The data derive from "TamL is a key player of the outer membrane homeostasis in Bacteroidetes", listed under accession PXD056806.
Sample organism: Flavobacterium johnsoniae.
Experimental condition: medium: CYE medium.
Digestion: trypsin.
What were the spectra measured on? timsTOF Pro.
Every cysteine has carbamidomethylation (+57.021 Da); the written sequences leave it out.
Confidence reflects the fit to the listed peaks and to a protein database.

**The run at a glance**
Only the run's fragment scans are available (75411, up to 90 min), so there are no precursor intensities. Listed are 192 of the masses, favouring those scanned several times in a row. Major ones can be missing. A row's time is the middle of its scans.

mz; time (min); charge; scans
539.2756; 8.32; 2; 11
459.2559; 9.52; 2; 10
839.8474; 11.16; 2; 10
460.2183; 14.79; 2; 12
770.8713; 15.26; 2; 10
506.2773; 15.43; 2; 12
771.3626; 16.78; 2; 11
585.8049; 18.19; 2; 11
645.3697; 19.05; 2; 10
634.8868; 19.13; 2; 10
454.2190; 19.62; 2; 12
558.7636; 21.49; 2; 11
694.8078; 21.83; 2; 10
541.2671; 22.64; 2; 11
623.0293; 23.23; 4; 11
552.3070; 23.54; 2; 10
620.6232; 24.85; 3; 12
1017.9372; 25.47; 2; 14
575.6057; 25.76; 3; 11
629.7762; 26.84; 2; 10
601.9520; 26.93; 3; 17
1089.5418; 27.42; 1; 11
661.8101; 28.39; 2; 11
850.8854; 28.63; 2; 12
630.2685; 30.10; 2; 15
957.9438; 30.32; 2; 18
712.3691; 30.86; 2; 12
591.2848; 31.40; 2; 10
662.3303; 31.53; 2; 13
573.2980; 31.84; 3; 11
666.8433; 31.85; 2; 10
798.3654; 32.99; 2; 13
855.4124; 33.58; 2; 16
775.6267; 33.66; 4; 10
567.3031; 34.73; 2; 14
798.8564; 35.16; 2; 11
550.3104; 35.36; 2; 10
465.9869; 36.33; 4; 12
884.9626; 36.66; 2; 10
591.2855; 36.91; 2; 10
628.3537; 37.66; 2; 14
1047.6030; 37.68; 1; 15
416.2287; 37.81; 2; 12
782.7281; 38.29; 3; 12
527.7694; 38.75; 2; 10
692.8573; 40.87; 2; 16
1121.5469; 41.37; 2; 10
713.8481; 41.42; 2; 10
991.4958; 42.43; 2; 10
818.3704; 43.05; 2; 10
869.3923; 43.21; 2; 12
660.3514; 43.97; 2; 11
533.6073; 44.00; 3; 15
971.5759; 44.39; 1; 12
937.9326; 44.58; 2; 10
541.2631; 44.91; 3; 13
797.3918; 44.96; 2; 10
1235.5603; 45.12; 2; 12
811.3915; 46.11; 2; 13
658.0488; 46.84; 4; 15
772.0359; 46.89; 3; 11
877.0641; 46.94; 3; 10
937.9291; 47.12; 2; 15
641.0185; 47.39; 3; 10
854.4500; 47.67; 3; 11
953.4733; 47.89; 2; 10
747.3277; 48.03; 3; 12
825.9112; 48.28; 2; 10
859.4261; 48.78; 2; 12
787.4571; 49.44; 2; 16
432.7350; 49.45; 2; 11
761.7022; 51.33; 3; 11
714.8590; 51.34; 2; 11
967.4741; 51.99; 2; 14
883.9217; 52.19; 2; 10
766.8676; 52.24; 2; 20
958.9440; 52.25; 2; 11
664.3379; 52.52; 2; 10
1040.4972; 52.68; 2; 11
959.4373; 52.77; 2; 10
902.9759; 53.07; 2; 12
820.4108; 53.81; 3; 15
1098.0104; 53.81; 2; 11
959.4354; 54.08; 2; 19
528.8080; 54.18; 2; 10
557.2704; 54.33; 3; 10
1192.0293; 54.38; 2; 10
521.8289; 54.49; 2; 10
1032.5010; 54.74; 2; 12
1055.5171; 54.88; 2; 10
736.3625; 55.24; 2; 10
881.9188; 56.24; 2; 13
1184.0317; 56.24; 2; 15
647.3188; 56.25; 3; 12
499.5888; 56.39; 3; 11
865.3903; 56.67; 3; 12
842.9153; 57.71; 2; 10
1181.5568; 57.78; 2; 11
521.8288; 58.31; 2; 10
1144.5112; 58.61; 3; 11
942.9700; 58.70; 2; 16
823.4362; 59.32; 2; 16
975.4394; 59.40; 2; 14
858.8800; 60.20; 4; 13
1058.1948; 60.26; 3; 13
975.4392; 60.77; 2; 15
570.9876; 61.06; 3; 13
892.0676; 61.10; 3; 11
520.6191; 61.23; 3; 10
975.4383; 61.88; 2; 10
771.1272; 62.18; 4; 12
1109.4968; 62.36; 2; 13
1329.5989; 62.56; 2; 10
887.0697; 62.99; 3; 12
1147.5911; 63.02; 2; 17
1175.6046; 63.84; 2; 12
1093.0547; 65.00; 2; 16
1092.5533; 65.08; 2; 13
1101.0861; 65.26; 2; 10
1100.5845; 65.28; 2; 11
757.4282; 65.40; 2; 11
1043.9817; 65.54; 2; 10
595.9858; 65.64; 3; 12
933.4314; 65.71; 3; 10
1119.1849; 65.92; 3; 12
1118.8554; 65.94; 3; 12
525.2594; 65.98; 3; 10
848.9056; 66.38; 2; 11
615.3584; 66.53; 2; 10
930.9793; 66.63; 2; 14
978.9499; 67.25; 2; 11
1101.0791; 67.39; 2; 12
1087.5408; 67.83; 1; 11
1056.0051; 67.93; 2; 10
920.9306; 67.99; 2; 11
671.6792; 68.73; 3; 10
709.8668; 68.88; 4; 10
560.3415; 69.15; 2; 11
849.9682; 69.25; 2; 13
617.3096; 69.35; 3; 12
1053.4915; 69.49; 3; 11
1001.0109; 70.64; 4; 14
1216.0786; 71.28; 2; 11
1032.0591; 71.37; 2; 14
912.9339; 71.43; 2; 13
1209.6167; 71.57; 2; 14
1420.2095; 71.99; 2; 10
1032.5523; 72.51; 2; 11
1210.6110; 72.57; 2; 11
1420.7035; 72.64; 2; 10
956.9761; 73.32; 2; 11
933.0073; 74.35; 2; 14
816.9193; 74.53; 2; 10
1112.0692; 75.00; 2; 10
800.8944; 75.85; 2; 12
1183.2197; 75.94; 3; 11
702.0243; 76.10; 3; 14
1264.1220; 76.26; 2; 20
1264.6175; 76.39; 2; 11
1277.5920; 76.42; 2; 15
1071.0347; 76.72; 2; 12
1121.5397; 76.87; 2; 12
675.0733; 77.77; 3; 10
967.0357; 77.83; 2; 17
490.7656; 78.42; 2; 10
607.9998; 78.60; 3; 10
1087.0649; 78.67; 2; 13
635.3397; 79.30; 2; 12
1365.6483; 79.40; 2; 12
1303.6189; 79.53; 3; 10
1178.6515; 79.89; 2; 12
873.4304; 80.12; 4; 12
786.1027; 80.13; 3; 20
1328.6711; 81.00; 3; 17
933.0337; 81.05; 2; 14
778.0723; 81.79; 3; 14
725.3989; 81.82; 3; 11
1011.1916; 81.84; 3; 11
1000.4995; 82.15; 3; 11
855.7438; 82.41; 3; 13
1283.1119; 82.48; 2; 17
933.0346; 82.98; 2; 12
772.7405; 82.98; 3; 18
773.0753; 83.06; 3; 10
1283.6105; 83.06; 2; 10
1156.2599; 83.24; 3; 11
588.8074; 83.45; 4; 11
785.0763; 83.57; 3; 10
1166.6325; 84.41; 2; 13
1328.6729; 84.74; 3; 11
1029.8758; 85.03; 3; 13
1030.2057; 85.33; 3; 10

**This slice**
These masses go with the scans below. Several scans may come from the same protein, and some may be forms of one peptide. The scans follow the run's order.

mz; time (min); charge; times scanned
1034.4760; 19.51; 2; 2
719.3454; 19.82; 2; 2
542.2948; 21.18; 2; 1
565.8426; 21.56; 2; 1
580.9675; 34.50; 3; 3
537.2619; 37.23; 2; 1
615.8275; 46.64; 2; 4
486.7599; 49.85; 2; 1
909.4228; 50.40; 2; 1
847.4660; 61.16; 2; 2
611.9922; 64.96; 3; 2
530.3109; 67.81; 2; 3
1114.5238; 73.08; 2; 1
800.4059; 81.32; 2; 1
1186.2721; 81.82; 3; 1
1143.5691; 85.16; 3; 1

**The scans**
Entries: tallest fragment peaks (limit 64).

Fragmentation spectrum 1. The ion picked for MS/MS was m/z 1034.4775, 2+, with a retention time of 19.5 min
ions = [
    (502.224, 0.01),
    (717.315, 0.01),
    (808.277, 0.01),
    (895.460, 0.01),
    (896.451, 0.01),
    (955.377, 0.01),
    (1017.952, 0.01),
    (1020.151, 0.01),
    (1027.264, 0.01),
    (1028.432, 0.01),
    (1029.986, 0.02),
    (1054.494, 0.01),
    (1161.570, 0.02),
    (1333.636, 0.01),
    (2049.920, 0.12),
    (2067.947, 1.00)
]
Plausible peptides:
#1 QFKDTDGDGVIDKQDACR | 60%
Assigned peaks: y10 = 1161.570 | y12 = 1333.636 | b4-NH3 = 502.224 | b6-H2O = 717.315 | precursor = 2067.947

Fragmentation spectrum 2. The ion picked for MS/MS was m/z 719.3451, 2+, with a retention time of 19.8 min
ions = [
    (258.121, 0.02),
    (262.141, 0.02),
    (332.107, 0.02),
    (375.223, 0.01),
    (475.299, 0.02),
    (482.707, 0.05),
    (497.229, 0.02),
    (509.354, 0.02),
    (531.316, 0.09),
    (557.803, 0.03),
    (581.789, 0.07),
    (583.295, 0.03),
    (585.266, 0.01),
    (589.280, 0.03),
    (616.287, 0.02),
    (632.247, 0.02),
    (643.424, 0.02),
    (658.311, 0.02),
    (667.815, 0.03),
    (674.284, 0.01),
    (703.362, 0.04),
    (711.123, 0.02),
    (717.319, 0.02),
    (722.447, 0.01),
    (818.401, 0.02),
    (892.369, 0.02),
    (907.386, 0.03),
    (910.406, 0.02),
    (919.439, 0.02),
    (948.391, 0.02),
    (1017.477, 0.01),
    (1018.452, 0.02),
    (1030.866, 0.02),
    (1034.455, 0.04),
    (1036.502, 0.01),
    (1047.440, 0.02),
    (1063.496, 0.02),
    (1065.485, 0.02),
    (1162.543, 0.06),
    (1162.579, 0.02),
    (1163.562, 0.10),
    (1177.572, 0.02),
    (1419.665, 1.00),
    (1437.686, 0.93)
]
Plausible peptides:
#1 QFKDTDGDGVIDK | 99%
Assigned peaks: y2 = 262.141 | y3 = 375.223 | y5 = 531.316 | y7 = 703.362 | y8 = 818.401 | y9 = 919.439 | y10 = 1034.455 | y11 = 1162.543 | y11++ = 581.789 | b8 = 907.386 | b9++ = 482.707 | b2-H2O = 258.121 | b6-H2O = 717.319 | precursor = 1437.686

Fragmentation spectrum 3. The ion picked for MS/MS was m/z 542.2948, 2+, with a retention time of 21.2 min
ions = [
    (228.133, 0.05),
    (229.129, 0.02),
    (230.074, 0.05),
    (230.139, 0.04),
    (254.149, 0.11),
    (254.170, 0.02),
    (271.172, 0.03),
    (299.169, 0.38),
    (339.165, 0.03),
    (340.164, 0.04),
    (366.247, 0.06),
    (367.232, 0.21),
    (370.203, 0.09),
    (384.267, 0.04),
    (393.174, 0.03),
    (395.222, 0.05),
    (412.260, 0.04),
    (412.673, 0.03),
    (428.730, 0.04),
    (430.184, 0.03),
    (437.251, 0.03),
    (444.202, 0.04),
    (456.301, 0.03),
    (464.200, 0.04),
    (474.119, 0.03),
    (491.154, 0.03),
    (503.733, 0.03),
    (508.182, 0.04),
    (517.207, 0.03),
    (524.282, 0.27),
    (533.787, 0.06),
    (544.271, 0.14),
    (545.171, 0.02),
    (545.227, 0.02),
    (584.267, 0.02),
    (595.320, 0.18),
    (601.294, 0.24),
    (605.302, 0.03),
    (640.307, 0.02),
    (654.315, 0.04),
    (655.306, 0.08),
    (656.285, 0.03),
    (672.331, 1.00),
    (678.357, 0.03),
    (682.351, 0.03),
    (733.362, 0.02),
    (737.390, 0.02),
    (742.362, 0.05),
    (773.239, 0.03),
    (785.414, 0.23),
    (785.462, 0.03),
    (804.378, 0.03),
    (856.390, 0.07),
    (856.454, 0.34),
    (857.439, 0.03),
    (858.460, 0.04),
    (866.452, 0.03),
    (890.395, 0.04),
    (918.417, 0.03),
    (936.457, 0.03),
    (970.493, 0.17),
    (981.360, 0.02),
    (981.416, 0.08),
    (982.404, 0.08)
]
Plausible peptides:
#1 LNALAGPNGEK | 99%
Assigned peaks: y5 = 544.271 | y6 = 601.294 | y7 = 672.331 | y8 = 785.414 | y9 = 856.454 | y9++ = 428.730 | y10 = 970.493 | b2 = 228.133 | b3 = 299.169 | b4 = 412.260 | y6-NH3 = 584.267 | y7-H2O = 654.315 | y7-NH3 = 655.306 | a3 = 271.172 | int AGPN = 340.164

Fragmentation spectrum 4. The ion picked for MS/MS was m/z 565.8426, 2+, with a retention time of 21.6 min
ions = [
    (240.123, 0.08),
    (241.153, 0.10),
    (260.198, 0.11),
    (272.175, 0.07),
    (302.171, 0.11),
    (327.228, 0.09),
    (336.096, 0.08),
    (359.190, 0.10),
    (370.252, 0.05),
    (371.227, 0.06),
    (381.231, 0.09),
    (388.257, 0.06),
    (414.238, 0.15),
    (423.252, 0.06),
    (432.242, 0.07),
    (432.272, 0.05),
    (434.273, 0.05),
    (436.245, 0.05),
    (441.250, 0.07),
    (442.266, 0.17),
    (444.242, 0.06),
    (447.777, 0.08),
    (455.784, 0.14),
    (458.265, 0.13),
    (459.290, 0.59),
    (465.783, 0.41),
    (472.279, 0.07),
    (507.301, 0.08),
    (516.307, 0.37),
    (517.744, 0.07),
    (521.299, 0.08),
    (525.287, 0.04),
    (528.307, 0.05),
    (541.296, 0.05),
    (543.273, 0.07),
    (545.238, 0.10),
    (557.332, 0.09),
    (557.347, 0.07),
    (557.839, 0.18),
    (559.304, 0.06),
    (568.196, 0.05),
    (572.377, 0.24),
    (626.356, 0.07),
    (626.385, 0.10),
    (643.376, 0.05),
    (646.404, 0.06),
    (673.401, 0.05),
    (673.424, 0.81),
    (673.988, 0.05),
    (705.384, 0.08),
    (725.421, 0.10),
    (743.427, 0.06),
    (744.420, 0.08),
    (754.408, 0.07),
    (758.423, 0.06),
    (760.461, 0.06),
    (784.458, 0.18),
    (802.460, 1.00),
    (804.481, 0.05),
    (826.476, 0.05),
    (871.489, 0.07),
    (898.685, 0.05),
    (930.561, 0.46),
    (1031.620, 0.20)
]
Plausible peptides:
#1 VTKETLAQLK | 99%
Assigned peaks: y2 = 260.198 | y3 = 388.257 | y4 = 459.290 | y5 = 572.377 | y6 = 673.424 | y7 = 802.460 | y8 = 930.561 | y8++ = 465.783 | y9 = 1031.620 | y9++ = 516.307 | b4 = 458.265 | b5 = 559.304 | b7 = 743.427 | b8 = 871.489 | b8++ = 436.245 | y3-NH3 = 371.227 | y4-NH3 = 442.266 | y7-H2O = 784.458 | y9-H2O++ = 507.301 | b5-H2O = 541.296 | b7-H2O = 725.421 | precursor-NH3++ = 557.332 | int TKE = 359.190 | int TLAQ = 414.238 | int KETL = 472.279

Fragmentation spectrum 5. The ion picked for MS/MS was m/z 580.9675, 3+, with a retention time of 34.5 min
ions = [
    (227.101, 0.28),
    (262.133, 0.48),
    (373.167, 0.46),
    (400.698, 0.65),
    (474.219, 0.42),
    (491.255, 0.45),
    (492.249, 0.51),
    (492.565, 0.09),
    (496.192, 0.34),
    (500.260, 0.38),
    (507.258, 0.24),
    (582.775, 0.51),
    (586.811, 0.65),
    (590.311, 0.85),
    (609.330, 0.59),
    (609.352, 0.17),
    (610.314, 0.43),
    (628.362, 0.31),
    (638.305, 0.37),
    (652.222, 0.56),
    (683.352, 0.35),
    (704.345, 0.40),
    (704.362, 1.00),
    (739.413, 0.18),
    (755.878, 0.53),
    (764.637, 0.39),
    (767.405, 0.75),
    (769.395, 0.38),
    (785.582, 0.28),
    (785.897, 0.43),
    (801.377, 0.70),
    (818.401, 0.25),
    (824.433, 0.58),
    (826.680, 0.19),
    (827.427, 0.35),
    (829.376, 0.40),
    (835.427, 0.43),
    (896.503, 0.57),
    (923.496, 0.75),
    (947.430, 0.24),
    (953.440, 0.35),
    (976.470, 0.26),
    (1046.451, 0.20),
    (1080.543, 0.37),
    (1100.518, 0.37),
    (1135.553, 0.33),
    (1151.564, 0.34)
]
Plausible peptides:
#1 GLTSHISAGVNNVTNEK | 99%
Assigned peaks: y4 = 491.255 | y5 = 590.311 | y6 = 704.362 | y7 = 818.401 | y15++ = 785.897 | b6 = 609.330 | b8 = 767.405 | b9 = 824.433 | b10 = 923.496 | b12 = 1151.564 | y3-NH3 = 373.167 | y4-NH3 = 474.219 | y7-NH3 = 801.377 | y7-H2O++ = 400.698 | y13-NH3++ = 683.352 | a8 = 739.413

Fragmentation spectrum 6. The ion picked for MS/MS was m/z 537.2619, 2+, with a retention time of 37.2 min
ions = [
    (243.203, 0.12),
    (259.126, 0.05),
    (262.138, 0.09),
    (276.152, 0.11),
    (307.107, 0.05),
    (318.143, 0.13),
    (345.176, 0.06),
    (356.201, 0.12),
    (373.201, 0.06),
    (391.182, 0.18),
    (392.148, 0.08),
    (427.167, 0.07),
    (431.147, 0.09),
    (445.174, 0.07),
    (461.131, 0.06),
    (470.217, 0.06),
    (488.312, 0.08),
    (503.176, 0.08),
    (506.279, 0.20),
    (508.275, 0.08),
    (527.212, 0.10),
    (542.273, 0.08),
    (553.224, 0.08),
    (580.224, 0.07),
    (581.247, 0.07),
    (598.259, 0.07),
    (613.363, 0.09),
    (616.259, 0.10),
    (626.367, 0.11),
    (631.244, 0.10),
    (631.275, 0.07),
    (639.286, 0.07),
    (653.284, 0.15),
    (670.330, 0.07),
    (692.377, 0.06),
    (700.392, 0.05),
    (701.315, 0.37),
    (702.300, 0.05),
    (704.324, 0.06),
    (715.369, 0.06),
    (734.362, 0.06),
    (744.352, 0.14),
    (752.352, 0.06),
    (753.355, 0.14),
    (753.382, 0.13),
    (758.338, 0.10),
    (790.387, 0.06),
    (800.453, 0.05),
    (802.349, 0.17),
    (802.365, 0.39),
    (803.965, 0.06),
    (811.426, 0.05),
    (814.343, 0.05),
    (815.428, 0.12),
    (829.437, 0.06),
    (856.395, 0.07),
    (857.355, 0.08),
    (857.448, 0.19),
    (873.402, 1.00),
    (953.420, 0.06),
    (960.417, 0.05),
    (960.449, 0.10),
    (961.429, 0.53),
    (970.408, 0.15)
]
Plausible peptides:
#1 LSATYFDEK | 99%
Assigned peaks: y2 = 276.152 | y3 = 391.182 | y5 = 701.315 | y6 = 802.365 | y7 = 873.402 | y8 = 960.417 | b4 = 373.201 | y2-NH3 = 259.126 | int FDE = 392.148 | int TYFD = 527.212

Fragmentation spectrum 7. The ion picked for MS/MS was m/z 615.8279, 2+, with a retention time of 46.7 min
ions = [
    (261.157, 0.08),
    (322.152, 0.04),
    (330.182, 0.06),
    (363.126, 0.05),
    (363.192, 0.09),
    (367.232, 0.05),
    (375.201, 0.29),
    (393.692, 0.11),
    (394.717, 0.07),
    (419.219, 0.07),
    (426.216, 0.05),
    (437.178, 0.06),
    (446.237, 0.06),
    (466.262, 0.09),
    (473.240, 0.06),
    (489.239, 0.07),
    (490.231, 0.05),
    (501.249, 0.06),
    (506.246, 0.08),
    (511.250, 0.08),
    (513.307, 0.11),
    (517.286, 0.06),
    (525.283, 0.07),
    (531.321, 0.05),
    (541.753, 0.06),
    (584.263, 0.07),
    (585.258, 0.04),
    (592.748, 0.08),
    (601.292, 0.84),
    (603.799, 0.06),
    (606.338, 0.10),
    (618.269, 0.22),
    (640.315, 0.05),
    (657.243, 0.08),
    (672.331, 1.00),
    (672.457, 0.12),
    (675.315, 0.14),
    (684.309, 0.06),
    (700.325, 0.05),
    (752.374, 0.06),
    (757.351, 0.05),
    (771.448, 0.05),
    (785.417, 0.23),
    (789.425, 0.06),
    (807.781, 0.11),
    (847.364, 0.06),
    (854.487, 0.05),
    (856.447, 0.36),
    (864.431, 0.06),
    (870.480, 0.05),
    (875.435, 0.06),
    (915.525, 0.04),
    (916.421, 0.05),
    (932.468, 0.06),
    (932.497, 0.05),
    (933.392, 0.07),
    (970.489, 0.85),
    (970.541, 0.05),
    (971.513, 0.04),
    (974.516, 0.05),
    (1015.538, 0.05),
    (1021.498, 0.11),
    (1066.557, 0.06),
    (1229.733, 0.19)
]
Compared with scan 3, this peptide measures about 147.07 Da heavier. The peaks in common include scan 3's y6, y7, y8, y9 and y10. Shifted by that mass: scan 3's b2 to 375.201 (b3 here), b3 to 446.237 (b4 here).
Plausible peptides:
#1 FLNALAGPNGEK | 90%
Assigned peaks: y6 = 601.292 | y7 = 672.331 | y8 = 785.417 | y9 = 856.447 | y10 = 970.489 | b2 = 261.157 | b3 = 375.201 | b4 = 446.237 | y6-NH3 = 584.263 | y11-NH3 = 1066.557

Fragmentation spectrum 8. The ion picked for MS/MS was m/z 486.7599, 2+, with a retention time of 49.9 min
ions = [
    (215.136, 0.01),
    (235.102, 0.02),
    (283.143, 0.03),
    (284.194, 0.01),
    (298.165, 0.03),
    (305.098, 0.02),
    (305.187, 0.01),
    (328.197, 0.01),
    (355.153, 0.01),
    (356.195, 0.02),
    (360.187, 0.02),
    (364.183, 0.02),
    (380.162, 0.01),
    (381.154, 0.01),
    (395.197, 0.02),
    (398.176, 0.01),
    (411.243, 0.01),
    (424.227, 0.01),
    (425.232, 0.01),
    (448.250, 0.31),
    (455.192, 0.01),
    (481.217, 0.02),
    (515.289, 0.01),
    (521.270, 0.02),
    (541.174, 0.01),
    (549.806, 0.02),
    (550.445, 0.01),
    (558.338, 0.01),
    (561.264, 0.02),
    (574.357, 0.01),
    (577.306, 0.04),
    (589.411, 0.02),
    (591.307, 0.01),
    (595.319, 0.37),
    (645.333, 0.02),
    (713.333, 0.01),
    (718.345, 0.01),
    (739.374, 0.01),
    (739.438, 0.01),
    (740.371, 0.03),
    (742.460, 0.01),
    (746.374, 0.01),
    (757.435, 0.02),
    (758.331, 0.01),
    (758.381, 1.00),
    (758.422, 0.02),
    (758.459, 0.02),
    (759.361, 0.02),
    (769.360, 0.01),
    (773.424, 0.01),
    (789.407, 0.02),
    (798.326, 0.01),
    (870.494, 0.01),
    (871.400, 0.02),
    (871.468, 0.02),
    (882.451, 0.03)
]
Plausible peptides:
#1 TLYFSVSR | 98%
Assigned peaks: y4 = 448.250 | y5 = 595.319 | y5++ = 298.165 | y6 = 758.381 | y7 = 871.468 | b2 = 215.136 | y5-H2O = 577.306 | y6-H2O = 740.371 | b3-H2O = 360.187

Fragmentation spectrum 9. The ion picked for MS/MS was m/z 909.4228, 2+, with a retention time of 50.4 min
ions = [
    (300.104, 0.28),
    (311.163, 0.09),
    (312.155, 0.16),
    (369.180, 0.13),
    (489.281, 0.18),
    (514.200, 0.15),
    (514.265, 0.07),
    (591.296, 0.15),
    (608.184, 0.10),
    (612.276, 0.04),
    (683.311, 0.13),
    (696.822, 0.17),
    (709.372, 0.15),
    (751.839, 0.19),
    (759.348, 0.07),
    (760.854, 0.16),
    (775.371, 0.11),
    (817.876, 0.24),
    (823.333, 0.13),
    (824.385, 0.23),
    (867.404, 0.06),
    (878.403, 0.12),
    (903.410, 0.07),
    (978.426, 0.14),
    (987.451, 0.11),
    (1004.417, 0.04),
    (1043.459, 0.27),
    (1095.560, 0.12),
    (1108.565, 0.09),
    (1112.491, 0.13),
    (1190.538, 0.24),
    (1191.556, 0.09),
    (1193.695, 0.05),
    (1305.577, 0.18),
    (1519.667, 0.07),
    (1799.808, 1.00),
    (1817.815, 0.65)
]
Plausible peptides:
#1 GQLSQNFGYDGYNAGVK | 90%
Assigned peaks: y10 = 1043.459 | y11 = 1190.538 | y14 = 1519.667 | b5 = 514.265 | b7 = 775.371 | y14-NH3++ = 751.839 | b4-NH3 = 369.180 | b9-NH3 = 978.426

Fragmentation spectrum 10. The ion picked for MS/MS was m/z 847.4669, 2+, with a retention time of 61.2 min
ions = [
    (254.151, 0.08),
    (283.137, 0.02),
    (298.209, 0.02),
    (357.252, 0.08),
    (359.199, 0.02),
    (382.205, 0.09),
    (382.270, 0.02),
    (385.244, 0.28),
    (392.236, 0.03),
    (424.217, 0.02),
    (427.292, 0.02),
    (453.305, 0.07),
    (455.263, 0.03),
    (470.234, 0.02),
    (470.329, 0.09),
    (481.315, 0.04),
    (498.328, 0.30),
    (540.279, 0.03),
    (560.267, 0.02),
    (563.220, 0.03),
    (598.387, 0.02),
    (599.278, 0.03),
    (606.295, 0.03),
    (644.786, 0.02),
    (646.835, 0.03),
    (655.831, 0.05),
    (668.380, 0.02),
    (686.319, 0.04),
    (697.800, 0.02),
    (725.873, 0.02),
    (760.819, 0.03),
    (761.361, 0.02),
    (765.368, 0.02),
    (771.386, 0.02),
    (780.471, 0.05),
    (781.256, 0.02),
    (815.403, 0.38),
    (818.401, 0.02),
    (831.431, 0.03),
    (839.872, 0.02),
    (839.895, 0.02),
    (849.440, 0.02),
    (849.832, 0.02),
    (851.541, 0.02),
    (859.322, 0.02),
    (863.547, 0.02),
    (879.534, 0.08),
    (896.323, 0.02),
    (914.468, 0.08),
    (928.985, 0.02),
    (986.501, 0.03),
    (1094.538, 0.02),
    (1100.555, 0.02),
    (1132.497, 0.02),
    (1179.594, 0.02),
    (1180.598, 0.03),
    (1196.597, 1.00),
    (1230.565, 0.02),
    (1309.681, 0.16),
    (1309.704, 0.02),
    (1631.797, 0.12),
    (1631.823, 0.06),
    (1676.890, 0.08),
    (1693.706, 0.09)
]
Plausible peptides:
#1 ASLILPNAVPTGNSSPR | 85%
Assigned peaks: y3 = 359.199 | y8 = 815.403 | y9 = 914.468 | y12 = 1196.597 | y13 = 1309.681 | b4 = 385.244 | b5 = 498.328 | b8 = 780.471 | b9 = 879.534 | y6-H2O = 599.278 | y13-NH3++ = 646.835 | b3-H2O = 254.151 | int PNA = 283.137 | int PNAV = 382.205 | int SLIL = 427.292

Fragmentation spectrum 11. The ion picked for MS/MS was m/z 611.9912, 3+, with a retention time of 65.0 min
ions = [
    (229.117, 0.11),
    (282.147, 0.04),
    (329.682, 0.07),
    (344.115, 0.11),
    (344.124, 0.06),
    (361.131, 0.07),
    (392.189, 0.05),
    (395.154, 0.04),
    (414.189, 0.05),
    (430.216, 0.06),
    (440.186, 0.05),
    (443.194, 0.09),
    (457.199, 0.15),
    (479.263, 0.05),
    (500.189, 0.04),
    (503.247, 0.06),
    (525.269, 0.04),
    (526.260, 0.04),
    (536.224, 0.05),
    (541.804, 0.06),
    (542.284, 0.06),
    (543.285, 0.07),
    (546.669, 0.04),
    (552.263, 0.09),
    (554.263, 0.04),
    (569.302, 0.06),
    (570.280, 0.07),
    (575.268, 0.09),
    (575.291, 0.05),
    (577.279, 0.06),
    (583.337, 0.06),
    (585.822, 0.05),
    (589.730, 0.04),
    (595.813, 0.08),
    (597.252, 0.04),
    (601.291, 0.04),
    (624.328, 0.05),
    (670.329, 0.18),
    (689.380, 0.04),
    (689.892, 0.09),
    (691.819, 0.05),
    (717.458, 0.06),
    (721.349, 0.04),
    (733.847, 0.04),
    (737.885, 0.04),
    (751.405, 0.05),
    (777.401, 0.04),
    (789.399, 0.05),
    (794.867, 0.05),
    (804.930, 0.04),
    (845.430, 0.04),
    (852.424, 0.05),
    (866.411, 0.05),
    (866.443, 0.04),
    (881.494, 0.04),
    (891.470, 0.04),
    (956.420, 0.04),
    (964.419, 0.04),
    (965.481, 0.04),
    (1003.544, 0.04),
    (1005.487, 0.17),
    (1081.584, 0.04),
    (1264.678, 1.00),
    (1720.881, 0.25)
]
Plausible peptides:
#1 IDNNIPSFDTTKLDLK | 90%
Assigned peaks: y6 = 717.458 | y11 = 1264.678 | y12++ = 689.380 | y15 = 1720.881 | b2 = 229.117 | b4 = 457.199 | b5 = 570.280 | y11-NH3++ = 624.328 | y13-NH3++ = 737.885 | y15-NH3++ = 852.424 | b4-NH3 = 440.186

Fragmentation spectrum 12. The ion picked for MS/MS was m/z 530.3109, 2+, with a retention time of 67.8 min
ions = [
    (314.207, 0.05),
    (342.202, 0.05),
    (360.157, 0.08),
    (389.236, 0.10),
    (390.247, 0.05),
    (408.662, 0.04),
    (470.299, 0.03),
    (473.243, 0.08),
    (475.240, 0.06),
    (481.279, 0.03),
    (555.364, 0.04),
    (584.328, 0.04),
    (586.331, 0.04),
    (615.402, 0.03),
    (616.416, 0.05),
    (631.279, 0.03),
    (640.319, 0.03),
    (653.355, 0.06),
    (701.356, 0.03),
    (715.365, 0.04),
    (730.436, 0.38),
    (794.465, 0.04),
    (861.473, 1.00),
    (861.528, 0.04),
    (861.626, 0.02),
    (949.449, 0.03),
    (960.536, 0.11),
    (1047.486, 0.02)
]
Plausible peptides:
#1 VVMDLLIEK | 99%
Assigned peaks: y3 = 389.236 | y5 = 615.402 | y7 = 861.473 | y8 = 960.536 | int DLL = 342.202 | int MDL = 360.157

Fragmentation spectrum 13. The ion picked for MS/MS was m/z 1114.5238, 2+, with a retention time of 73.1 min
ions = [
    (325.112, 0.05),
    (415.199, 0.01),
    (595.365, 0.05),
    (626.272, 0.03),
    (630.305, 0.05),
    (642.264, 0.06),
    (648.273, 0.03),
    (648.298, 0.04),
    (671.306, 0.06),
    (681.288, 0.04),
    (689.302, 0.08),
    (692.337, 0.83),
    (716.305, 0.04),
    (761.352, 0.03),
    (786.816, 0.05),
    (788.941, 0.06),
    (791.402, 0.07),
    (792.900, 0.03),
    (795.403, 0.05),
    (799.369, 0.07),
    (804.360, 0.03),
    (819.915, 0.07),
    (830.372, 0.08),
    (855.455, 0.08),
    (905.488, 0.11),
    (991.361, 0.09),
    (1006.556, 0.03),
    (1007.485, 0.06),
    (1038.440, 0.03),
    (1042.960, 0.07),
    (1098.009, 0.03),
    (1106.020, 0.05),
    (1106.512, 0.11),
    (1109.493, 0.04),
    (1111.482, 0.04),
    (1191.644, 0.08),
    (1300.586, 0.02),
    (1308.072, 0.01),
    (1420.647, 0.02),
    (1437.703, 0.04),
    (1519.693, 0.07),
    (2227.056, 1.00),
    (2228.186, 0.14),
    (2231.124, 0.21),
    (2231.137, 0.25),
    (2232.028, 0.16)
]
Plausible peptides:
#1 TDTGSNIADYANTIVPTGDFR | 90%
Assigned peaks: y6 = 692.337 | y7 = 791.402 | b7 = 689.302 | b10 = 1038.440 | b11 = 1109.493 | b7-H2O = 671.306 | b14-NH3 = 1420.647 | b15-NH3 = 1519.693 | precursor-NH3++ = 1106.020 | precursor-NH3++ 13C = 1106.512

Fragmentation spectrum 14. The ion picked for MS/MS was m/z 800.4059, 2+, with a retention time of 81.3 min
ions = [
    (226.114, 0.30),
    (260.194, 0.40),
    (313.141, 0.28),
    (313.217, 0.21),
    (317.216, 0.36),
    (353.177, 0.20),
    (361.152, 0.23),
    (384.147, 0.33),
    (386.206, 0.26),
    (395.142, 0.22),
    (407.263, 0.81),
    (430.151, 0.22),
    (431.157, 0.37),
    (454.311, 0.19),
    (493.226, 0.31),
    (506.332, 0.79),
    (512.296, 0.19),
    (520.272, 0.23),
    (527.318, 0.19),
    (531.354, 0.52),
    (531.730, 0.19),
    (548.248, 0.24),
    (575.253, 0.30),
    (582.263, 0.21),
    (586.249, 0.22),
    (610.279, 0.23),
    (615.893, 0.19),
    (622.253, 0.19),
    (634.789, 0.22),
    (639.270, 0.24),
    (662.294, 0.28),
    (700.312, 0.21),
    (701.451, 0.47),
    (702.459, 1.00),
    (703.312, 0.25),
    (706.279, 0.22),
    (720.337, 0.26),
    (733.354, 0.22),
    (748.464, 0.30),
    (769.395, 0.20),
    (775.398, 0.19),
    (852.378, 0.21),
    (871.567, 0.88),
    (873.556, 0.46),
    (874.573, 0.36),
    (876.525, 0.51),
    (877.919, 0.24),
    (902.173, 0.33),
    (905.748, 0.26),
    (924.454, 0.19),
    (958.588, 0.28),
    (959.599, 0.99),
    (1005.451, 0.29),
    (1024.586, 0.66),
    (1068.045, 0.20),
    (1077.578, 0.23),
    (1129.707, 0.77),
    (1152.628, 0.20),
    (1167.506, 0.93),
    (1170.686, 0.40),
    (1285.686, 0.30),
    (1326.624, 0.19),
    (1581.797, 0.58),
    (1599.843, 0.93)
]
Plausible peptides:
#1 GAGEDFFQEIVFLK | 99%
Assigned peaks: y2 = 260.194 | y3 = 407.263 | y4 = 506.332 | y6 = 748.464 | y7 = 876.525 | y8++ = 512.296 | y10 = 1285.686 | b5 = 430.151 | y9-H2O = 1152.628 | b7-H2O = 706.279

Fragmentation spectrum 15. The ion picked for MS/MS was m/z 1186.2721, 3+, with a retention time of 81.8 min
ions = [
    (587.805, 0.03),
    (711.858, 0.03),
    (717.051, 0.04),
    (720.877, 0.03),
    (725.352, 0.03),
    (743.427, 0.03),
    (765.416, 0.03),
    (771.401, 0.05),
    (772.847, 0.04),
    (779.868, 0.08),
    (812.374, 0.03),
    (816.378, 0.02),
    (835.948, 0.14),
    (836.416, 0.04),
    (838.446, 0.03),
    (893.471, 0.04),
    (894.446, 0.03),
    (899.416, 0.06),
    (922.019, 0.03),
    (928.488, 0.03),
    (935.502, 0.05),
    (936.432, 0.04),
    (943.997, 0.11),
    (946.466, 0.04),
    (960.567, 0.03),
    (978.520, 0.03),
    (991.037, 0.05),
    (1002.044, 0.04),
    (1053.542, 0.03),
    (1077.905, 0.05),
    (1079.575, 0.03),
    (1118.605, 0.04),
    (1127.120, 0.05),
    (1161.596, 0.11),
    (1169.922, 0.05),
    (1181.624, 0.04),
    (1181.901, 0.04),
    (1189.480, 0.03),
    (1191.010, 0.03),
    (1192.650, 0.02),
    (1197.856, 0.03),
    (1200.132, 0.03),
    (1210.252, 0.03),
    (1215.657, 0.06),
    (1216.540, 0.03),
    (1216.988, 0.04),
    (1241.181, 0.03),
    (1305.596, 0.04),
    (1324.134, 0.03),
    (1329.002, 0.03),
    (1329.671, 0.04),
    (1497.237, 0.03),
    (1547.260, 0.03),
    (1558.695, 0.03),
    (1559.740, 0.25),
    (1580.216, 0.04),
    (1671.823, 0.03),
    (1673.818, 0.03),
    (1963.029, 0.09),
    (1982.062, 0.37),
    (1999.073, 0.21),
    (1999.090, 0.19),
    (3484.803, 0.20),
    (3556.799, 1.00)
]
Plausible peptides:
#1 KDLLQNNTTDITTVINTIPGVFMQSSNFTTSR | 90%
Assigned peaks: y6 = 725.352 | y7 = 812.374 | y8 = 899.416 | y11 = 1305.596 | y14 = 1558.695 | y14++ = 779.868 | y15 = 1671.823 | y15++ = 836.416 | b15++ = 835.948 | b18 = 1999.073 | b22++ = 1200.132 | b24++ = 1329.671 | b28++ = 1547.260 | b13-H2O++ = 720.877 | b18-NH3 = 1982.062 | b18-H2O++ = 991.037

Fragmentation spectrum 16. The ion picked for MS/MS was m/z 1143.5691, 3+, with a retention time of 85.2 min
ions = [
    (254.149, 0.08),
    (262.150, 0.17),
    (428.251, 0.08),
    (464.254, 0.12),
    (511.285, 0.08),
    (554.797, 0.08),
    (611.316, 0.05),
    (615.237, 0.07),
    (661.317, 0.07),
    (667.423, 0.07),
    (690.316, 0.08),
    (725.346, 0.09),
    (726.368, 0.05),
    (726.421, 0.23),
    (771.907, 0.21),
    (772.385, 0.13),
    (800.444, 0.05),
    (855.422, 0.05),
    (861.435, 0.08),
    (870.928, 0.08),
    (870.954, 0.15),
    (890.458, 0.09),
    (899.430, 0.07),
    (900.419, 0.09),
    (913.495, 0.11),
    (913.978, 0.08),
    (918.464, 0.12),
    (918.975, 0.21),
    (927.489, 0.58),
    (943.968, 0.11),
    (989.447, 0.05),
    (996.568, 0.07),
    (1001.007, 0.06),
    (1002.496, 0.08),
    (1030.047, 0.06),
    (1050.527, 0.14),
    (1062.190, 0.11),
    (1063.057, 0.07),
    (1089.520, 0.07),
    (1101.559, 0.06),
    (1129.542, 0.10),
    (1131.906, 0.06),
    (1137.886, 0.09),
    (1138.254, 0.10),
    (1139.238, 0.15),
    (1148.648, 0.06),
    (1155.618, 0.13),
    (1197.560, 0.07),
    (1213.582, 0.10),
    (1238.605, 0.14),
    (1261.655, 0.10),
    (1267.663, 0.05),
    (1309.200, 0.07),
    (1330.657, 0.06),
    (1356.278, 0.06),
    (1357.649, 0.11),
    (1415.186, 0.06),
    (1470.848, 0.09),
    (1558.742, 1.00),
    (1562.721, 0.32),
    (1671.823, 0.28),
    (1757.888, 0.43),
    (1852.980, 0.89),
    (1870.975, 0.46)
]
Relative to scan 15, the neutral mass is about 128.11 Da lighter. Shared peaks include scan 15's y6, y8 and y15. Shifted by that mass: that scan's b18 to 1870.975 (b17 here).
Plausible peptides:
#1 DLLQNNTTDITTVINTIPGVFMQSSNFTTSR | 90%
Assigned peaks: y2 = 262.150 | y4 = 464.254 | y5 = 611.316 | y6 = 725.346 | y8 = 899.430 | y14 = 1558.742 | y15 = 1671.823 | y17++ = 943.968 | b12 = 1330.657 | b16 = 1757.888 | b17 = 1870.975 | y25-NH3++ = 1357.649 | b17-H2O = 1852.980 | precursor-NH3+++ = 1137.886 | int PGV = 254.149 | int TVIN = 428.251

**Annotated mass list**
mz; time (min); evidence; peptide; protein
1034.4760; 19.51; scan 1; QFKDTDGDGVIDKQDACR (uncertain); OmpA/MotB domain protein (A5FHI0), if the peptide is right
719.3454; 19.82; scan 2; QFKDTDGDGVIDK; OmpA/MotB domain protein (A5FHI0)
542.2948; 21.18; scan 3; LNALAGPNGEK; Hypothetical lipoprotein (A5FE51)
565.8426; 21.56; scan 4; VTKETLAQLK; OmpA/MotB domain protein (A5FHI0)
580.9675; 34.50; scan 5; GLTSHISAGVNNVTNEK; TonB-dependent receptor (A5FMW0)
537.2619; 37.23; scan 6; LSATYFDEK; BatB-like protein (A5FM12)
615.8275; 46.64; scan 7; FLNALAGPNGEK; Hypothetical lipoprotein (A5FE51)
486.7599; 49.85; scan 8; TLYFSVSR; TonB-dependent receptor (A5FMW0)
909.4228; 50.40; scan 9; GQLSQNFGYDGYNAGVK; Starch-binding associating with outer membrane (A0A1M5ULH3)
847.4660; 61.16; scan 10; ASLILPNAVPTGNSSPR; TonB-dependent receptor (A5FMW0)
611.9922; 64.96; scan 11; IDNNIPSFDTTKLDLK; Histidine kinase-, DNA gyrase B-, and HSP90-like ATPase (A5FFI5)
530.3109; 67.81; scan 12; VVMDLLIEK; OmpA/MotB domain protein (A5FHI0)
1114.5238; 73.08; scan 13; TDTGSNIADYANTIVPTGDFR; Starch-binding associating with outer membrane (A0A1M5ULH3)
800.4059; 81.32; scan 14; GAGEDFFQEIVFLK; Histidine kinase-, DNA gyrase B-, and HSP90-like ATPase (A5FFI5)
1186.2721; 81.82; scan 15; KDLLQNNTTDITTVINTIPGVFMQSSNFTTSR; TonB-dependent receptor (A5FMW0)
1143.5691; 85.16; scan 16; DLLQNNTTDITTVINTIPGVFMQSSNFTTSR; TonB-dependent receptor (A5FMW0)

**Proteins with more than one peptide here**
- Scans 2, 4 and 12: 3 peptides of OmpA/MotB domain protein (Fjoh_2321, A5FHI0). These scans cover residues 455-467, 602-611 and 678-686 of its 727 residues. Scan 1 may belong here too.
- Scans 3 and 7: 2 peptides of Hypothetical lipoprotein (Fjoh_3511, A5FE51). These scans cover residues 78-89 of its 150 residues.
- Scans 5, 8, 10, 15 and 16: 5 peptides of TonB-dependent receptor (Fjoh_0423, A5FMW0). These scans cover residues 64-95, 450-457, 642-658 and 660-676 of its 696 residues.
- Scans 9 and 13: 2 peptides of Starch-binding associating with outer membrane (SAMN05444388_11444, A0A1M5ULH3). These scans cover residues 92-112 and 636-652 of its 667 residues.
- Scans 11 and 14: 2 peptides of Histidine kinase-, DNA gyrase B-, and HSP90-like ATPase (Fjoh_3010, A5FFI5). These scans cover residues 223-238 and 624-637 of its 793 residues.